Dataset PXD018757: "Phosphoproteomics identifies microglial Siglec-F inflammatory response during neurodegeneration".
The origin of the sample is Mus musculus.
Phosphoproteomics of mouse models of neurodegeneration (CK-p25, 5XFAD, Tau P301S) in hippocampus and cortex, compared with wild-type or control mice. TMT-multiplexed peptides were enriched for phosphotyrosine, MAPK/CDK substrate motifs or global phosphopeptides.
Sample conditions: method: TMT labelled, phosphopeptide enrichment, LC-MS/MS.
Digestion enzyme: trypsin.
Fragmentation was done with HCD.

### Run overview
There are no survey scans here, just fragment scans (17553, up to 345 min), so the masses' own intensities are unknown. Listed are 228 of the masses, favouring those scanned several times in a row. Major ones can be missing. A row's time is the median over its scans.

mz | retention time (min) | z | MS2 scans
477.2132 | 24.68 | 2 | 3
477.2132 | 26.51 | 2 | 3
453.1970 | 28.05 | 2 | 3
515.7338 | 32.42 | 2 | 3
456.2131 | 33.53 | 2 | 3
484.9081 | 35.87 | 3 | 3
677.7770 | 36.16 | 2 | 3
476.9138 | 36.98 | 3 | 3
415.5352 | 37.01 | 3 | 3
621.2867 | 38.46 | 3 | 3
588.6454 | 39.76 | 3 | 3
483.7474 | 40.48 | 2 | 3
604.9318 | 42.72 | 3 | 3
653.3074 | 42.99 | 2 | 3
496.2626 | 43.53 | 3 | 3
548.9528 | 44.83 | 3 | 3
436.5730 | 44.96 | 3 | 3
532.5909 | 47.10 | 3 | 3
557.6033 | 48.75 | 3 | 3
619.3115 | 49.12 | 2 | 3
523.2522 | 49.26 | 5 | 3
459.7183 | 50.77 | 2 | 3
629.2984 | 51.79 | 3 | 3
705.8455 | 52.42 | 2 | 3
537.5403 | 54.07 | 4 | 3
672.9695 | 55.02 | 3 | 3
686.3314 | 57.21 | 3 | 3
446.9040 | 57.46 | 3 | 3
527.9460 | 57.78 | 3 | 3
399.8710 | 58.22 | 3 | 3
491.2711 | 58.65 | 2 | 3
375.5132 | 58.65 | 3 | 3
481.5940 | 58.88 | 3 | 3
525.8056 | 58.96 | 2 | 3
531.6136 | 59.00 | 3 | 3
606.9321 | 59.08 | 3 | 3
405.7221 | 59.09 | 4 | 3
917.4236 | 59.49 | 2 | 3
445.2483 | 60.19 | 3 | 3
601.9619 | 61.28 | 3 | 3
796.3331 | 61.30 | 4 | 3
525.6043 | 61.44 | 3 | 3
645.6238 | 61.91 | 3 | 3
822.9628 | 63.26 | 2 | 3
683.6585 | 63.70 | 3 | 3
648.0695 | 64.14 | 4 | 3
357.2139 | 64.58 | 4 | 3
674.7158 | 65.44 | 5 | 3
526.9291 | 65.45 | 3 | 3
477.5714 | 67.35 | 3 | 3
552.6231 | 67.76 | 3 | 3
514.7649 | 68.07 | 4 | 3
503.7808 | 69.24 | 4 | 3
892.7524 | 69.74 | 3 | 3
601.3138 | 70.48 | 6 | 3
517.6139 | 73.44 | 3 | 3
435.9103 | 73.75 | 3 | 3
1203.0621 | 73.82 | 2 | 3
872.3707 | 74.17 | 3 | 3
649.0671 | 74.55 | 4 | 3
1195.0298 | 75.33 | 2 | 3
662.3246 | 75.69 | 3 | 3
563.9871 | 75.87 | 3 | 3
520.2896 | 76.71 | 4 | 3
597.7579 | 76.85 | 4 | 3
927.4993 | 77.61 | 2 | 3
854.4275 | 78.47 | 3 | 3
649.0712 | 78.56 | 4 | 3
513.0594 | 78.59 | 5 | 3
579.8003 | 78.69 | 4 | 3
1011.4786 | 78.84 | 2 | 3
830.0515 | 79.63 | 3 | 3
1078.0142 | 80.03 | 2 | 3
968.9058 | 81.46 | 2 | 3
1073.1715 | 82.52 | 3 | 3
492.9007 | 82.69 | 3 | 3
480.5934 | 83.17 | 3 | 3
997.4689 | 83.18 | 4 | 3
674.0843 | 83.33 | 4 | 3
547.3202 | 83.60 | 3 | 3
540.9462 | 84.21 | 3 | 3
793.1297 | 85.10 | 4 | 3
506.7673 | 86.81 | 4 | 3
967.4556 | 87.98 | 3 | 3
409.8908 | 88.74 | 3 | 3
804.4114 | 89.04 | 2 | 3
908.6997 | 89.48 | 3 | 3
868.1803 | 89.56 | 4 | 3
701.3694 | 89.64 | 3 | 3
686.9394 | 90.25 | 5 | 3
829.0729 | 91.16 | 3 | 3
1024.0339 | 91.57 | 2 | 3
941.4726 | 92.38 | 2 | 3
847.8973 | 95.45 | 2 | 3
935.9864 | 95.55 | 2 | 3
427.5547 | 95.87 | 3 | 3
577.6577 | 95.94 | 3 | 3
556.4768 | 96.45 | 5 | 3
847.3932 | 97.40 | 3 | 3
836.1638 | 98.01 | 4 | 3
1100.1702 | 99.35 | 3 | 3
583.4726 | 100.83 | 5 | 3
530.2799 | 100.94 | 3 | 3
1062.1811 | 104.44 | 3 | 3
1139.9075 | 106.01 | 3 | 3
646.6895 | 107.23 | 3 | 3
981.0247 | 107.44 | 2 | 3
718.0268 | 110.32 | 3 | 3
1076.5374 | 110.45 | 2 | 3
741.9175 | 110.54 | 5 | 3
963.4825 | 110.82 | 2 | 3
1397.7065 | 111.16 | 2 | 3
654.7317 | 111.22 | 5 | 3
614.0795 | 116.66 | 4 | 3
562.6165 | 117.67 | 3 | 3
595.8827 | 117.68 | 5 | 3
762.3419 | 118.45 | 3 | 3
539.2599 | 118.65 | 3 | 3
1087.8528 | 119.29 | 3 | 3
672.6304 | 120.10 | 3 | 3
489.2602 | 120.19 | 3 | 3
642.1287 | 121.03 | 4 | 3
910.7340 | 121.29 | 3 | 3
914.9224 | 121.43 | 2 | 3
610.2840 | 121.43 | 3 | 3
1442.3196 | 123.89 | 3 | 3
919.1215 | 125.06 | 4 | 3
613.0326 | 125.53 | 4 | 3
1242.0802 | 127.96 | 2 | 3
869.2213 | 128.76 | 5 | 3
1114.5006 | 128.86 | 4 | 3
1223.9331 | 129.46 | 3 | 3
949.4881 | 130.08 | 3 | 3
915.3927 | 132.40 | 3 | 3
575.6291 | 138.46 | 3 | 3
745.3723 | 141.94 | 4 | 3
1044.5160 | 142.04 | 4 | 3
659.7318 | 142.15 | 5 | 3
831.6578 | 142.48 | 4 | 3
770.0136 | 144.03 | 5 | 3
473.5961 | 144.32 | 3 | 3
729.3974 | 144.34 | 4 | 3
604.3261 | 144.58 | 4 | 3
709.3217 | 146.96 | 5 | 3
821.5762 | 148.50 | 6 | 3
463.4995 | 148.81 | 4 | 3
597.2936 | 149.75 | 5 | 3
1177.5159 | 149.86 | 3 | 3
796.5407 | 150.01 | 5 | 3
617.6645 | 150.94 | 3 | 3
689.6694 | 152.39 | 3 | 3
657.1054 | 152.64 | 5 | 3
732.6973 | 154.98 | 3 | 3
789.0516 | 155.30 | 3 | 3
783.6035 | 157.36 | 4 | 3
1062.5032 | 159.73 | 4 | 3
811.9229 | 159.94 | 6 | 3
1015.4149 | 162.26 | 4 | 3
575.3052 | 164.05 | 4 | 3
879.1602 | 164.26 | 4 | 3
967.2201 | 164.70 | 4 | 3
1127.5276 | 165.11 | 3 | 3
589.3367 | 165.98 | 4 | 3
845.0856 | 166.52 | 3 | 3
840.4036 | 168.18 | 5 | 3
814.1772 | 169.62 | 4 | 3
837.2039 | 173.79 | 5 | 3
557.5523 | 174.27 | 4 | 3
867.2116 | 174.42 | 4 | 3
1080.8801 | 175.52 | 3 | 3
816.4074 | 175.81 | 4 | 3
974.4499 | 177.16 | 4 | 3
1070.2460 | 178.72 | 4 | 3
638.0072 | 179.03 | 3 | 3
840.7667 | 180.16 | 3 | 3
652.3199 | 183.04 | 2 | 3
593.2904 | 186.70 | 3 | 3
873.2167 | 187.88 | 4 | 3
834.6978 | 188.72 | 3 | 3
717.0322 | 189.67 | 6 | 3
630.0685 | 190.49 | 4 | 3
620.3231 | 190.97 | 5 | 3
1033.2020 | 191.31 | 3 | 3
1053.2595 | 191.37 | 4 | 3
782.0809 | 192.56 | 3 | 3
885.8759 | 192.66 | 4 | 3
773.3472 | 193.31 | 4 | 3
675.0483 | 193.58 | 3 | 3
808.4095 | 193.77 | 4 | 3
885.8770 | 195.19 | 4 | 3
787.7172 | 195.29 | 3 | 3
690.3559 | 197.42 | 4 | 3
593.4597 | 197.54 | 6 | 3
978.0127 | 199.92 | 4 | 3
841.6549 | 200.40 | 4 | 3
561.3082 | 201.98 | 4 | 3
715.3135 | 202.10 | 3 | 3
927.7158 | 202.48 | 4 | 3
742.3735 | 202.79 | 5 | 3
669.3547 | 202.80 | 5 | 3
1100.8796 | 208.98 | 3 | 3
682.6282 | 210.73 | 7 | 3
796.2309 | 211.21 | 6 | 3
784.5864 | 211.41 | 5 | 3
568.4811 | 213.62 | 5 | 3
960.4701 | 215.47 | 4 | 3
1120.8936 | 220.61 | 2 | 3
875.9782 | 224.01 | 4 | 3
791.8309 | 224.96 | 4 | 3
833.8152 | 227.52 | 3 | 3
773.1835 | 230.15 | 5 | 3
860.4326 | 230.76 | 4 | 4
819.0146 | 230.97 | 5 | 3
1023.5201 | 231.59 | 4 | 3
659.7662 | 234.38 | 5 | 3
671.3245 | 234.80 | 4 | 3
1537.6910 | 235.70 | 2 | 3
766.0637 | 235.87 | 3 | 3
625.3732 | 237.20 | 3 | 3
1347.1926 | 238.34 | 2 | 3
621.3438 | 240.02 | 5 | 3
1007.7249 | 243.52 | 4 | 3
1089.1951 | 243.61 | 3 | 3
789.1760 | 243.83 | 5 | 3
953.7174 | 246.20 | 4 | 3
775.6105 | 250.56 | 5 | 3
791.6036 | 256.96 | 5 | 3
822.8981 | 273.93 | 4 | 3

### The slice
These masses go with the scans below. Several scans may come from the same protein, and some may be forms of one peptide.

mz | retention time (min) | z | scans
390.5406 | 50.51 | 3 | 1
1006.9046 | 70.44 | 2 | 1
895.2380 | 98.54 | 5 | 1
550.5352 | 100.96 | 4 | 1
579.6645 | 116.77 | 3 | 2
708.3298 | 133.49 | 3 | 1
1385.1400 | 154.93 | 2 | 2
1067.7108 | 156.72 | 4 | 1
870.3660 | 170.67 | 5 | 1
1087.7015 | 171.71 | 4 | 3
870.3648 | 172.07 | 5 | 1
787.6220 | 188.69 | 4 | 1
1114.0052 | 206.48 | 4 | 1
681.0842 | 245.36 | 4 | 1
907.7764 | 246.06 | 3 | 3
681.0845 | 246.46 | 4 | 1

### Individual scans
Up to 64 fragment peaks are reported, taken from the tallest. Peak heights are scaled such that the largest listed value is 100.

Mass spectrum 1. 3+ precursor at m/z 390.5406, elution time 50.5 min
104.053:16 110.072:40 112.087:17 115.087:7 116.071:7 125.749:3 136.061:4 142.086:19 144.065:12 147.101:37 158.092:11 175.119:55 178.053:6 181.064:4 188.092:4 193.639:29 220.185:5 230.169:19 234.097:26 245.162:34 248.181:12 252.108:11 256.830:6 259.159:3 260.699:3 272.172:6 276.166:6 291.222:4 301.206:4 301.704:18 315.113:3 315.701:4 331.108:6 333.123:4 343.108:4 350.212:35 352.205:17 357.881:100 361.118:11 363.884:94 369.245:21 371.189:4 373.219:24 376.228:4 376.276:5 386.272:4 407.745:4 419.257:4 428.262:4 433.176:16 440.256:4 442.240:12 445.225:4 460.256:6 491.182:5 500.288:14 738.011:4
Top candidate: [TMT6plex]-RMLS[Phospho]PTR 99%
Fragment annotation: immonium M at 104.053, immonium R-NH3 at 112.087, y1-NH3 at 158.092, y1 at 175.119, b1²⁺ at 193.639, intact tag at 230.169, b2²⁺ at 259.159, y2 at 276.166, b3²⁺ at 315.701, b4-H3PO4²⁺ at 350.212, parent-H3PO4³⁺ at 357.881, y3 at 373.219, b1 at 386.272, y4-H3PO4 at 442.240, b2-NH3 at 500.288

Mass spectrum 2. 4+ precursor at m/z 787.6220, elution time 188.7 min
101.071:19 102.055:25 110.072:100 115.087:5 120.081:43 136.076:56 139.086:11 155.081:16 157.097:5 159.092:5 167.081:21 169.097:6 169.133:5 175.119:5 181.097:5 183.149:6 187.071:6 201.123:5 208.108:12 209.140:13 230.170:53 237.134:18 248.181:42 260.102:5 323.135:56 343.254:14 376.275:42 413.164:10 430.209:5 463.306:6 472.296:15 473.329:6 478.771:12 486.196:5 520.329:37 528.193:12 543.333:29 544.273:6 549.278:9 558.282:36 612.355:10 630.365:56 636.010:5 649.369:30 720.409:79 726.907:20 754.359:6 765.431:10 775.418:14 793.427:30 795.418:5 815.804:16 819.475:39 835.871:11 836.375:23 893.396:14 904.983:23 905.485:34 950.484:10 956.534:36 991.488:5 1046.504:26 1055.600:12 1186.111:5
Top candidate: [TMT6plex]-LEASYS[Phospho]DS[Phospho]PPGEEDLLVHVAEGSK[TMT6plex] 98%
Fragment annotation: immonium E at 102.055, immonium H at 110.072, immonium Y at 136.076, internal-PG at 155.081, internal-GE at 187.071, internal-VH-CO at 209.140, intact tag at 230.170, internal-VH at 237.134, b1 at 343.254, y1 at 376.275, internal-PGEE at 413.164, y2 at 463.306, b2 at 472.296, y7²⁺ at 478.771, y3 at 520.329, internal-PGEED at 528.193, b3 at 543.333, b4-H2O at 612.355, b4 at 630.365, y16³⁺ at 636.010, y4 at 649.369, y5 at 720.409, a5 at 765.431, b5-H2O at 775.418, b5 at 793.427, y6 at 819.475, y15²⁺ at 904.983, y15²⁺ M+1 at 905.485, y7 at 956.534, y8 at 1055.600

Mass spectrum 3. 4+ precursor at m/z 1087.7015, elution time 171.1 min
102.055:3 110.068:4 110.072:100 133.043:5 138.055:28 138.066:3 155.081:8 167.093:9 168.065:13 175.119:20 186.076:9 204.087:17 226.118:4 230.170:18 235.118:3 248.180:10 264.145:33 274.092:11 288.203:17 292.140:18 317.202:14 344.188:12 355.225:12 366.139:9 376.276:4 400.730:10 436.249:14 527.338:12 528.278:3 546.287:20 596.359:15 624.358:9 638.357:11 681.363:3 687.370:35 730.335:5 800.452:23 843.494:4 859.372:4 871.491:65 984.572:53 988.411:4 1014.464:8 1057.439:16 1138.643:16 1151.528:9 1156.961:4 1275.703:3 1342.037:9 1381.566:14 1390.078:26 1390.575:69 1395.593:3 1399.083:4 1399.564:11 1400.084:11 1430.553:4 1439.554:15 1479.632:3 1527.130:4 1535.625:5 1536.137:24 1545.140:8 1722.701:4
Top candidate: [TMT6plex]-SPLC[Carbamidomethyl]LALPGHPGALEGRPEEDEDT[Phospho]EDS[Phospho]EES[Phospho]DEELR 65%
Fragment annotation: immonium E at 102.055, immonium H at 110.072, immonium C(cam) at 133.043, internal-PG at 155.081, y1 at 175.119, internal-PGA at 226.118, intact tag at 230.170, internal-HP at 235.118, y2 at 288.203, internal-PGH at 292.140, b1 at 317.202, b3 at 527.338, y4-H2O at 528.278, y4 at 546.287, b10²⁺ at 638.357, b4 at 687.370, y6-H3PO4 at 730.335, b5 at 800.452, a6 at 843.494, y7-H3PO4 at 859.372, b6 at 871.491, b7 at 984.572, y8-H3PO4 at 988.411, b9 at 1138.643, b10 at 1275.703

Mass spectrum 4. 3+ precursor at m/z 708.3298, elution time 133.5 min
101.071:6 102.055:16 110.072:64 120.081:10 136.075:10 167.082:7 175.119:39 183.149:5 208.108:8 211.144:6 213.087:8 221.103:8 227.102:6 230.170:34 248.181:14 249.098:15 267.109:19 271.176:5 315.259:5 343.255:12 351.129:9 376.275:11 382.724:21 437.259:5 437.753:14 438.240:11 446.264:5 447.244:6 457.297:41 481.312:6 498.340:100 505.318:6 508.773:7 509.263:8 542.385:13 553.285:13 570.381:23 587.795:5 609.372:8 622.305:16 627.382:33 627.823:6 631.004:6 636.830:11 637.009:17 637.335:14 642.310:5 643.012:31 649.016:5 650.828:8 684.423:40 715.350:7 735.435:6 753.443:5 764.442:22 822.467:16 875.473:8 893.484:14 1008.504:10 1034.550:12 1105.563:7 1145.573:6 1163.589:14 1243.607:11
Top candidate: [TMT6plex]-LNINS[Phospho]S[Phospho]PDEHEPLLR 99%
Fragment annotation: immonium E at 102.055, immonium H at 110.072, y1 at 175.119, internal-PL-CO at 183.149, internal-PL at 211.144, internal-PD at 213.087, internal-EP at 227.102, intact tag at 230.170, internal-EH-H2O at 249.098, internal-EH at 267.109, y2-NH3 at 271.176, a1 at 315.259, b1 at 343.255, y6²⁺ at 382.724, y7-H2O²⁺ at 438.240, y7²⁺ at 447.244, b2 at 457.297, y4-NH3 at 481.312, y4 at 498.340, a3 at 542.385, y9²⁺ at 553.285, b3 at 570.381, y10-H3PO4²⁺ at 587.795, y5-H2O at 609.372, y5 at 627.382, b4 at 684.423, b5-H3PO4 at 753.443, y6 at 764.442, y7-H2O at 875.473, y7 at 893.484, y8 at 1008.504, y9 at 1105.563

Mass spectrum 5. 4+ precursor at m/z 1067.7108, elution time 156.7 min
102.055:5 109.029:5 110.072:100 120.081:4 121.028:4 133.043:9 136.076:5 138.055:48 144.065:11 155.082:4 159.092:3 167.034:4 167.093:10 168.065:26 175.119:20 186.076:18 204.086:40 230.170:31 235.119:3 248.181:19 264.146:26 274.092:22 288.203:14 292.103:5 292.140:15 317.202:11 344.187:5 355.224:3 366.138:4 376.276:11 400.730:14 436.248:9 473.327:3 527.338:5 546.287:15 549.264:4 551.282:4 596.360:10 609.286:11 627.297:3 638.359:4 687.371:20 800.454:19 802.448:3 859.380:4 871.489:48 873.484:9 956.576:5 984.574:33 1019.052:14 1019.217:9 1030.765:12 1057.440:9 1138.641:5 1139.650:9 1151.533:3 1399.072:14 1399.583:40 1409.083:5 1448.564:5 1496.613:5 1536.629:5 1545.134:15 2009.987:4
Top candidate: [TMT6plex]-SPLC[Carbamidomethyl]LALPGHPGALEGRPEEDEDTEDS[Phospho]EES[Phospho]DEELR 60%; [TMT6plex]-SPLC[Carbamidomethyl]LALPGHPGALEGRPEEDEDT[Phospho]EDSEES[Phospho]DEELR 25%; [TMT6plex]-SPLC[Carbamidomethyl]LALPGHPGALEGRPEEDEDT[Phospho]EDS[Phospho]EESDEELR 5%
Fragment annotation for the first candidate: immonium E at 102.055, immonium H at 110.072, immonium C(cam) at 133.043, y1 at 175.119, intact tag at 230.170, y2 at 288.203, internal-PGH at 292.140, b1 at 317.202, b3 at 527.338, y4 at 546.287, b10²⁺ at 638.359, b4 at 687.371, b5 at 800.454, y7-H3PO4 at 859.380, b6 at 871.489, a7 at 956.576, b7 at 984.574, b9 at 1138.641

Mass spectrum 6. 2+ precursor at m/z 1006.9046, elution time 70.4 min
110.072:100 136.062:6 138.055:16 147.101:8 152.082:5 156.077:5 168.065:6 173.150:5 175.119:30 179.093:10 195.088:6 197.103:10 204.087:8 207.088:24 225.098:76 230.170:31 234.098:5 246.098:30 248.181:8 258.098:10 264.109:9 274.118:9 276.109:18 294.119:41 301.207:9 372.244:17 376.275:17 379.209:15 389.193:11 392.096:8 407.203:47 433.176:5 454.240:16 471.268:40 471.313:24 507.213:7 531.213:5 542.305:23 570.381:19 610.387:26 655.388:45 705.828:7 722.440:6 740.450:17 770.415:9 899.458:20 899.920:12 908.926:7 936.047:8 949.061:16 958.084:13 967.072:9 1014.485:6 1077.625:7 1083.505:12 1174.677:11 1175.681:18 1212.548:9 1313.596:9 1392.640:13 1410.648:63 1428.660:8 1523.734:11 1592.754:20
Top candidate: none found

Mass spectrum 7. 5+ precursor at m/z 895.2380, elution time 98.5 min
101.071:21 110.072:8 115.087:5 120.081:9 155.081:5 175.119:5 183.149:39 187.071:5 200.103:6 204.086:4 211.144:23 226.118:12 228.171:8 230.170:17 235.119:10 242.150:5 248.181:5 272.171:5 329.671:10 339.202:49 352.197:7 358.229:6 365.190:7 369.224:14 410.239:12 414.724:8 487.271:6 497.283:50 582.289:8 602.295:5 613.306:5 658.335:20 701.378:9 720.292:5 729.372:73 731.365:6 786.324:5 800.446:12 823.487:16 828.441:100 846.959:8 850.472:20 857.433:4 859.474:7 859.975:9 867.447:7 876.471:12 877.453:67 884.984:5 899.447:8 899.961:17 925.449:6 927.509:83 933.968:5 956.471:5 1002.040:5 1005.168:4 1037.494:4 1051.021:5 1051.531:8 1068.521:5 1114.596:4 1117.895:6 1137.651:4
Top candidate: unknown

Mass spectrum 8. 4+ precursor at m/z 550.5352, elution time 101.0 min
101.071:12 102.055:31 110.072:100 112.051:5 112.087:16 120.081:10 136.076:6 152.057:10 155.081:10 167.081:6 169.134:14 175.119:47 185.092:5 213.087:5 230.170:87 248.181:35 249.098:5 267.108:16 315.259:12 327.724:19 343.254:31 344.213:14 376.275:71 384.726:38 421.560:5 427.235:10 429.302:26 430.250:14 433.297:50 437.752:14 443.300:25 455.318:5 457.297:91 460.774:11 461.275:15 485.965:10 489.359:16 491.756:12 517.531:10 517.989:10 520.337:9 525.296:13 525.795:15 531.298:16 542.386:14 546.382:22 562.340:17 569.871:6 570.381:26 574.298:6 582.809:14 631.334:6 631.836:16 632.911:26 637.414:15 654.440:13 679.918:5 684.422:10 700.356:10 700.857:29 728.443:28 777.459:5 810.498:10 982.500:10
Relative to scan 4, this peptide measures about 76.14 Da heavier. Shared peaks include that scan's b1, b2, b3, b4 and y1.
Top candidate: [TMT6plex]-LNINSS[Phospho]PDEHEPLLRR 75%; [TMT6plex]-LNINS[Phospho]SPDEHEPLLRR 25%
Fragment annotation for the first candidate: immonium E at 102.055, immonium H at 110.072, immonium R-NH3 at 112.087, y1 at 175.119, intact tag at 230.170, a1 at 315.259, y5²⁺ at 327.724, b1 at 343.254, a2 at 429.302, b2 at 457.297, y7²⁺ at 460.774, y8²⁺ at 525.296, y8²⁺ M+1 at 525.795, a3 at 542.386, b3 at 570.381, y9-NH3²⁺ at 574.298, y9²⁺ at 582.809, y10²⁺ at 631.334, y5-NH3 at 637.414, y5 at 654.440, b4 at 684.422

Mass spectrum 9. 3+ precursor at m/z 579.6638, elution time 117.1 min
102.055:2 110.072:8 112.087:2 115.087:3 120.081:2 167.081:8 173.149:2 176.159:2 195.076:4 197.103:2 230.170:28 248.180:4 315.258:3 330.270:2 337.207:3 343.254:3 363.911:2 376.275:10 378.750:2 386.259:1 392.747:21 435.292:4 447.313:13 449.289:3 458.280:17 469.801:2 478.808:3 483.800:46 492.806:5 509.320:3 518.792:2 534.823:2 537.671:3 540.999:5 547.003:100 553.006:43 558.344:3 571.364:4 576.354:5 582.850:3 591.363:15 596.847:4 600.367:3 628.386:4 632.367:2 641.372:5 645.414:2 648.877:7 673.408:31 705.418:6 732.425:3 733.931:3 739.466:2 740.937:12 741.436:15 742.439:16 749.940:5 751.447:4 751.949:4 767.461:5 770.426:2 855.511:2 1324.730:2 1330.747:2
Top candidate: [TMT6plex]-IDIGRLS[Phospho]PEAK[TMT6plex] 99%
Fragment annotation: immonium E at 102.055, immonium R-NH3 at 112.087, intact tag at 230.170, a1 at 315.258, y4²⁺ at 337.207, b1 at 343.254, y1 at 376.275, b5²⁺ at 392.747, y2 at 447.313, b6²⁺ at 449.289, b2 at 458.280, b7-H3PO4²⁺ at 483.800, y8-H3PO4²⁺ at 534.823, parent-H3PO4³⁺ at 547.003, y3-H2O at 558.344, b3 at 571.364, y3 at 576.354, y9-H3PO4²⁺ at 591.363, b9-H3PO4²⁺ at 596.847, b4 at 628.386, b10-H3PO4²⁺ at 632.367, y10-H3PO4²⁺ at 648.877, y4 at 673.408, b5-NH3 at 767.461, y6-H3PO4 at 855.511

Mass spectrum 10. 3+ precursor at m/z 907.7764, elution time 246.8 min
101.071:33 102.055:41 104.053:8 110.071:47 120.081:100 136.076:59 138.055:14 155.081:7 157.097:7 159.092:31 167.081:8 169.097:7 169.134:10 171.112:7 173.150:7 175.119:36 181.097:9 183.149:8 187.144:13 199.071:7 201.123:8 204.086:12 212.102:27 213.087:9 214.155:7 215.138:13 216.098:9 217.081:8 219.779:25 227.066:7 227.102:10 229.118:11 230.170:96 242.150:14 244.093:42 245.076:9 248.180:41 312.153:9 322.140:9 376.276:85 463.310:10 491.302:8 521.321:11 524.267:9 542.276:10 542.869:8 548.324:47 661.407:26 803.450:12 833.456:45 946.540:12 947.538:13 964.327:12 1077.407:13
Top candidate: [TMT6plex]-SSS[Phospho]S[Phospho]PELQTLQDILGDLGDK[TMT6plex] 45%; [TMT6plex]-SS[Phospho]SS[Phospho]PELQTLQDILGDLGDK[TMT6plex] 30%; [TMT6plex]-S[Phospho]SSS[Phospho]PELQTLQDILGDLGDK[TMT6plex] 5%; [TMT6plex]-SS[Phospho]S[Phospho]SPELQTLQDILGDLGDK[TMT6plex] 5%
Fragment annotation for the first candidate: immonium Q at 101.071, immonium E at 102.055, intact tag at 230.170, y1 at 376.276, y2 at 491.302, y3 at 548.324, y4 at 661.407, y6 at 833.456, y7 at 946.540, y7 M+1 at 947.538, b6 at 964.327, b7 at 1077.407

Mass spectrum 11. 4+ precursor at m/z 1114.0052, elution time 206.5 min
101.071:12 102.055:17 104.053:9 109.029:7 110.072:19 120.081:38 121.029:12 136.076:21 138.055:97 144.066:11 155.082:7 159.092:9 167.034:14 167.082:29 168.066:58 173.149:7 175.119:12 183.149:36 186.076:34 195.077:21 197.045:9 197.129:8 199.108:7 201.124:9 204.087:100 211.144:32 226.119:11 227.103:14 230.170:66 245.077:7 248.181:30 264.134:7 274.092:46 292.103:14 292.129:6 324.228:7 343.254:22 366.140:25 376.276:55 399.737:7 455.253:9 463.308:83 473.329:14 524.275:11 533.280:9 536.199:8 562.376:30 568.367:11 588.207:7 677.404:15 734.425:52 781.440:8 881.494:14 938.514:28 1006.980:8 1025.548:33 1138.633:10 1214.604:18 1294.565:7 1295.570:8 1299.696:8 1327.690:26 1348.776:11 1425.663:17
Top candidate: [TMT6plex]-LPQS[Phospho]GSQSSMIPS[Phospho]PPEDDEEEDNDEPLLSGFGDVSK[TMT6plex] as its M+2 isotope 55%; [TMT6plex]-LPQSGS[Phospho]QSSMIPS[Phospho]PPEDDEEEDNDEPLLSGFGDVSK[TMT6plex] as its M+2 isotope 25%
Fragment annotation for the first candidate: immonium Q at 101.071, immonium E at 102.055, immonium M at 104.053, immonium F at 120.081, intact tag at 230.170, internal-SGF at 292.129, internal-PLL at 324.228, b1 at 343.254, y1 at 376.276, y2 at 463.308, y3 at 562.376, b3 at 568.367, internal-PS[Phospho]PPE at 588.207, y4 at 677.404, y5 at 734.425, b6-H3PO4 at 781.440, y6 at 881.494, y7 at 938.514, y8 at 1025.548, y9 at 1138.633, b10-H3PO4 at 1214.604, b10-H2O at 1294.565, b10-H2O M+1 at 1295.570, b11-H3PO4 at 1327.690, y11 at 1348.776, b11 at 1425.663

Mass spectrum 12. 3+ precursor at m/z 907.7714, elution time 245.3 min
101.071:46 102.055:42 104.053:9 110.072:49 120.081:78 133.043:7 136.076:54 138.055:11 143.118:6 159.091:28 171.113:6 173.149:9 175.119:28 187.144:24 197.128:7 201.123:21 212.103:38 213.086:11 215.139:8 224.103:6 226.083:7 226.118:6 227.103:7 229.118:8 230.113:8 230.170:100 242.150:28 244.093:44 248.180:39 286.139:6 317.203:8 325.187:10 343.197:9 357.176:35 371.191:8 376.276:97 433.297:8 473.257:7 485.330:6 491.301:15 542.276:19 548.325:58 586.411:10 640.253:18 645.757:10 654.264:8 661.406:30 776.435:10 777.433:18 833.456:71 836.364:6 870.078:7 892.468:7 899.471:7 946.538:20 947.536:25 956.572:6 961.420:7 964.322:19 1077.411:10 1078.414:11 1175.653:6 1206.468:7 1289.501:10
Top candidate: [TMT6plex]-SSS[Phospho]S[Phospho]PELQTLQDILGDLGDK[TMT6plex] 55%; [TMT6plex]-SS[Phospho]SS[Phospho]PELQTLQDILGDLGDK[TMT6plex] 40%
Fragment annotation for the first candidate: immonium Q at 101.071, immonium E at 102.055, intact tag at 230.170, internal-LGD at 286.139, b1 at 317.203, internal-LQT-H2O at 325.187, internal-LQT at 343.197, internal-LQD at 357.176, internal-ELQ at 371.191, y1 at 376.276, b3-H3PO4 at 473.257, y2 at 491.301, y3 at 548.325, b4-H3PO4 at 640.253, y4 at 661.406, y5 at 776.435, y6 at 833.456, y7 at 946.538, b6 at 964.322, b7 at 1077.411, b7 M+1 at 1078.414, b9-NH3 at 1289.501

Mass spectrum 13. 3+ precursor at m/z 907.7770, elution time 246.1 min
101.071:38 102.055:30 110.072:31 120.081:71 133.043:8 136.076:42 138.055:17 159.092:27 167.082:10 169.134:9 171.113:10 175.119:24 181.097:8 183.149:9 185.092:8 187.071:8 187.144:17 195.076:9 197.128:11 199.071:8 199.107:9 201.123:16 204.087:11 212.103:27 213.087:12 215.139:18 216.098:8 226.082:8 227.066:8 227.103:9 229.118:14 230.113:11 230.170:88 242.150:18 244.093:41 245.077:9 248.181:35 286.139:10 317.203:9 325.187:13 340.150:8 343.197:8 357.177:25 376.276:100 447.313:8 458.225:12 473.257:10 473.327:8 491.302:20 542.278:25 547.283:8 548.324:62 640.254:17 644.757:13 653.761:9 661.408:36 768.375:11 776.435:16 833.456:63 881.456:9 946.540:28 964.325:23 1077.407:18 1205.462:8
Top candidate: [TMT6plex]-SSS[Phospho]S[Phospho]PELQTLQDILGDLGDK[TMT6plex] 55%; [TMT6plex]-SS[Phospho]SS[Phospho]PELQTLQDILGDLGDK[TMT6plex] 40%
Fragment annotation for the first candidate: immonium Q at 101.071, immonium E at 102.055, intact tag at 230.170, internal-LGD at 286.139, b1 at 317.203, internal-LQT-H2O at 325.187, internal-LQT at 343.197, internal-LQD at 357.177, y1 at 376.276, internal-TLQD at 458.225, b3-H3PO4 at 473.257, y2 at 491.302, y3 at 548.324, b4-H3PO4 at 640.254, y4 at 661.408, y5 at 776.435, y6 at 833.456, y7 at 946.540, b6 at 964.325, b7 at 1077.407, b8 at 1205.462

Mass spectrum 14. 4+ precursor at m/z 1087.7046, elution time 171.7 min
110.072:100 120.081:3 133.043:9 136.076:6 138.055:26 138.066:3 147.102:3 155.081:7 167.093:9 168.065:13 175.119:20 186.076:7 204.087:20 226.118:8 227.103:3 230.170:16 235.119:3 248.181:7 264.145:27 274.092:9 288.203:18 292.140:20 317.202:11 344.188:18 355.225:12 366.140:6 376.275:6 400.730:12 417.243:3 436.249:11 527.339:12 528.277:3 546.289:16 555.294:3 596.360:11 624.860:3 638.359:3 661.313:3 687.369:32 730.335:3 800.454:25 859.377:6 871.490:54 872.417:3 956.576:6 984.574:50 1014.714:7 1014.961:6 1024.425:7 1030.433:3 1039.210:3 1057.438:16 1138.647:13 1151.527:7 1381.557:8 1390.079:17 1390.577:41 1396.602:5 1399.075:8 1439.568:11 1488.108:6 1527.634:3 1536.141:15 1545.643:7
Top candidate: [TMT6plex]-SPLC[Carbamidomethyl]LALPGHPGALEGRPEEDEDT[Phospho]EDS[Phospho]EES[Phospho]DEELR 65%
Fragment annotation: immonium H at 110.072, immonium C(cam) at 133.043, internal-PG at 155.081, y1 at 175.119, internal-PGA at 226.118, internal-PE at 227.103, intact tag at 230.170, internal-HP at 235.119, y2 at 288.203, internal-PGH at 292.140, b1 at 317.202, y3 at 417.243, b3 at 527.339, y4-H2O at 528.277, y4 at 546.289, internal-PLC[Carbamidomethyl]LA at 555.294, b10²⁺ at 638.359, y5 at 661.313, b4 at 687.369, y6-H3PO4 at 730.335, b5 at 800.454, y7-H3PO4 at 859.377, b6 at 871.490, a7 at 956.576, b7 at 984.574, b9 at 1138.647

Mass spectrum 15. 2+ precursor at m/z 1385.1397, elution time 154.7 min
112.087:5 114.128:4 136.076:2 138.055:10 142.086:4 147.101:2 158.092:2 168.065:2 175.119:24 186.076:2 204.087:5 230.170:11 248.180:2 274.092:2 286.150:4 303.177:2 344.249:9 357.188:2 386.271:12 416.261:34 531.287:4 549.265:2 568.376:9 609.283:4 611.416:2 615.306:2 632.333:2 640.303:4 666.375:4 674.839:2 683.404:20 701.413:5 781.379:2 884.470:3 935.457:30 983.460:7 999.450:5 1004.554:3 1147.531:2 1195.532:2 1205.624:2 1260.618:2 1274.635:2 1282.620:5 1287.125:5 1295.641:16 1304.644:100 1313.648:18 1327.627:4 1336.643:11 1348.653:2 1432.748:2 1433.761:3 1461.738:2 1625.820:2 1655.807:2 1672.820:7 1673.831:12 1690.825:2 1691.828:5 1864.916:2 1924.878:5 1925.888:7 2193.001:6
Top candidate: no reliable match

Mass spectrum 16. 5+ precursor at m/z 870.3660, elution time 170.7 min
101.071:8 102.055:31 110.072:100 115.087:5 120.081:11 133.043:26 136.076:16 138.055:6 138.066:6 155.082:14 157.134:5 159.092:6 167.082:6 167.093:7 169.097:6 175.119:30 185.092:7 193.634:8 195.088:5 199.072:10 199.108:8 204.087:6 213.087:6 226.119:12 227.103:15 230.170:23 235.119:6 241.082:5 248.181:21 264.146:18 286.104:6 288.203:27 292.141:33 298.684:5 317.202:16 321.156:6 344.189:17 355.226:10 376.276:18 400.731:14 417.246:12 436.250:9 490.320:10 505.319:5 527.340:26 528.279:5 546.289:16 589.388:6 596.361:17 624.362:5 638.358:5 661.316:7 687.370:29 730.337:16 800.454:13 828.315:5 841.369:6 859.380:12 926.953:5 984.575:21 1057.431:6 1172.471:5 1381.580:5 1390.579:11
Top candidate: [TMT6plex]-SPLC[Carbamidomethyl]LALPGHPGALEGRPEEDEDT[Phospho]EDS[Phospho]EES[Phospho]DEELR 65%
Fragment annotation: immonium E at 102.055, immonium H at 110.072, immonium C(cam) at 133.043, internal-PG at 155.082, internal-GH-CO at 167.093, y1 at 175.119, internal-GH at 195.088, internal-PE-CO at 199.108, internal-PGA at 226.119, internal-PE at 227.103, intact tag at 230.170, internal-HP at 235.119, y2 at 288.203, internal-PGH at 292.141, b1 at 317.202, y3 at 417.246, b3 at 527.340, y4-H2O at 528.279, y4 at 546.289, b10²⁺ at 638.358, y5 at 661.316, b4 at 687.370, y6-H3PO4 at 730.337, b5 at 800.454, y6 at 828.315, y7-H3PO4 at 859.380, b7 at 984.575

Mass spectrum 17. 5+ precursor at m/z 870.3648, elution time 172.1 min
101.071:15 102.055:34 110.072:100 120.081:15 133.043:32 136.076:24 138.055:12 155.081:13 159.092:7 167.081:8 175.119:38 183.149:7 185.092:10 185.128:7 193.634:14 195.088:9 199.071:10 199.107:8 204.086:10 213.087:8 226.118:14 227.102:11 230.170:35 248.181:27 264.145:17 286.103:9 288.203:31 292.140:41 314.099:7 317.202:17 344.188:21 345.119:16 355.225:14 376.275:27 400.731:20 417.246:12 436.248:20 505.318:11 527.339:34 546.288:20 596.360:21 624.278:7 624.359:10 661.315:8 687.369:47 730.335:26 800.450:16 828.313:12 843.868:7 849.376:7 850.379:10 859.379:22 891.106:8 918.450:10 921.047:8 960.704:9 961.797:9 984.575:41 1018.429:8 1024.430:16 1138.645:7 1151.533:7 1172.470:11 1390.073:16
Top candidate: [TMT6plex]-SPLC[Carbamidomethyl]LALPGHPGALEGRPEEDEDT[Phospho]EDS[Phospho]EES[Phospho]DEELR 65%
Fragment annotation: immonium E at 102.055, immonium H at 110.072, immonium C(cam) at 133.043, y1 at 175.119, internal-PGA at 226.118, intact tag at 230.170, y2 at 288.203, internal-PGH at 292.140, b1 at 317.202, y3 at 417.246, b3 at 527.339, y4 at 546.288, y5 at 661.315, b4 at 687.369, y6-H3PO4 at 730.335, b5 at 800.450, y6 at 828.313, y7-H3PO4 at 859.379, b7 at 984.575, b9 at 1138.645

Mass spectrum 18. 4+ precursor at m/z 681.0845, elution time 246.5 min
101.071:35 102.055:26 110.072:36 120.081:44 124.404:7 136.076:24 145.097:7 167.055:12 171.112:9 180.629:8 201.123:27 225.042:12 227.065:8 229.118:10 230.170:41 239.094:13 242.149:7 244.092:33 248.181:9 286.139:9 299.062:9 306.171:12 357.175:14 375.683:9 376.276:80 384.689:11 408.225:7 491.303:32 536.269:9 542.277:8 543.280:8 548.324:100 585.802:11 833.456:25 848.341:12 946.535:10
Top candidate: [TMT6plex]-SSS[Phospho]S[Phospho]PELQTLQDILGDLGDK[TMT6plex] 30%; [TMT6plex]-SS[Phospho]SS[Phospho]PELQTLQDILGDLGDK[TMT6plex] 25%; [TMT6plex]-S[Phospho]SSS[Phospho]PELQTLQDILGDLGDK[TMT6plex] 10%; [TMT6plex]-SSSS[Phospho]PELQT[Phospho]LQDILGDLGDK[TMT6plex] 5%
Fragment annotation for the first candidate: immonium Q at 101.071, immonium E at 102.055, intact tag at 230.170, internal-LGD at 286.139, internal-LQD at 357.175, y1 at 376.276, y6-H2O²⁺ at 408.225, y2 at 491.303, y3 at 548.324, y6 at 833.456, y7 at 946.535

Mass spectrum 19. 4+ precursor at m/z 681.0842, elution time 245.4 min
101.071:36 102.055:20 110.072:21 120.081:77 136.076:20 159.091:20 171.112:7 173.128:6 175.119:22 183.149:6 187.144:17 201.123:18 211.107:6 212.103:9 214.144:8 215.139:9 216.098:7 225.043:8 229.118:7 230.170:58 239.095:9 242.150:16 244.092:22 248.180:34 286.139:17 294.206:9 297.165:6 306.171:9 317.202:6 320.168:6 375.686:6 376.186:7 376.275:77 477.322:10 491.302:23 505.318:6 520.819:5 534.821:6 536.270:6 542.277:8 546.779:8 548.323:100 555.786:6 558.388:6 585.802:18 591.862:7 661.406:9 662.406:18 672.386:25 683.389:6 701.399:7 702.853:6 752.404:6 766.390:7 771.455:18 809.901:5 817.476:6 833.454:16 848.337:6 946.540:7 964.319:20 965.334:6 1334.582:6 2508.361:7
Top candidate: [TMT6plex]-SSS[Phospho]S[Phospho]PELQTLQDILGDLGDK[TMT6plex] 45%; [TMT6plex]-SS[Phospho]SS[Phospho]PELQTLQDILGDLGDK[TMT6plex] 35%; [TMT6plex]-SS[Phospho]S[Phospho]SPELQTLQDILGDLGDK[TMT6plex] 10%
Fragment annotation for the first candidate: immonium Q at 101.071, immonium E at 102.055, intact tag at 230.170, internal-LGD at 286.139, b1 at 317.202, y1 at 376.275, y2 at 491.302, y3 at 548.323, y4 at 661.406, y6 at 833.454, y7 at 946.540, b6 at 964.319

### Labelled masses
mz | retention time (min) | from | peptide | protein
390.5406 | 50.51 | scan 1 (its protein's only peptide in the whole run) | [TMT6plex]-RMLS[Phospho]PTR | Igsf9b (rests on one peptide)
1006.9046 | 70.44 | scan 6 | no label | -
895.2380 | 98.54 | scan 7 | no label | -
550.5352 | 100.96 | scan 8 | [TMT6plex]-LNINSS[Phospho]PDEHEPLLRR (site uncertain) | Bmpr2
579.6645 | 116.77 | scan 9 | [TMT6plex]-IDIGRLS[Phospho]PEAK[TMT6plex] | Tsc2
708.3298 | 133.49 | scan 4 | [TMT6plex]-LNINS[Phospho]S[Phospho]PDEHEPLLR | Bmpr2
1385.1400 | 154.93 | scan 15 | no label | -
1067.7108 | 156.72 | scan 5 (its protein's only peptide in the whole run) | [TMT6plex]-SPLC[Carbamidomethyl]LALPGHPGALEGRPEEDEDTEDS[Phospho]EES[Phospho]DEELR (site uncertain) | Aatk (rests on one peptide)
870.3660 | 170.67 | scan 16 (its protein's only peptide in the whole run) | [TMT6plex]-SPLC[Carbamidomethyl]LALPGHPGALEGRPEEDEDT[Phospho]EDS[Phospho]EES[Phospho]DEELR (uncertain) | Aatk, if the peptide is right (rests on one peptide)
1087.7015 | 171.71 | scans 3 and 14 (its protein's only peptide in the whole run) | [TMT6plex]-SPLC[Carbamidomethyl]LALPGHPGALEGRPEEDEDT[Phospho]EDS[Phospho]EES[Phospho]DEELR (uncertain) | Aatk, if the peptide is right (rests on one peptide)
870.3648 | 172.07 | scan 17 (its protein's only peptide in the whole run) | [TMT6plex]-SPLC[Carbamidomethyl]LALPGHPGALEGRPEEDEDT[Phospho]EDS[Phospho]EES[Phospho]DEELR (uncertain) | Aatk, if the peptide is right (rests on one peptide)
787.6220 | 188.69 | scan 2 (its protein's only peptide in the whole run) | [TMT6plex]-LEASYS[Phospho]DS[Phospho]PPGEEDLLVHVAEGSK[TMT6plex] | Atg9a (rests on one peptide)
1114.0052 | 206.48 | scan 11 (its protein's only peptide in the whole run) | [TMT6plex]-LPQS[Phospho]GSQSSMIPS[Phospho]PPEDDEEEDNDEPLLSGFGDVSK[TMT6plex] as its M+2 isotope (uncertain) | Rabgap1, if the peptide is right (rests on one peptide)
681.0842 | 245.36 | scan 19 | [TMT6plex]-SSS[Phospho]S[Phospho]PELQTLQDILGDLGDK[TMT6plex] (site uncertain) | Tsc2
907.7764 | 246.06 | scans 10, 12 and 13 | [TMT6plex]-SSS[Phospho]S[Phospho]PELQTLQDILGDLGDK[TMT6plex] (site uncertain) | Tsc2
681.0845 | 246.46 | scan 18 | [TMT6plex]-SSS[Phospho]S[Phospho]PELQTLQDILGDLGDK[TMT6plex] (only a guess) | Tsc2, if the peptide is right

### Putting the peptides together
- Scans 4 and 8: 2 peptides of Bone morphogenetic protein receptor type-2 (Bmpr2, O35607). These scans cover residues 858-873 of its 1038 residues.
- Scans 9, 10, 12, 13 and 19: 2 peptides of Tuberin (Tsc2, Q61037). These scans cover residues 1386-1416 of its 1814 residues. Scan 18 may belong here too.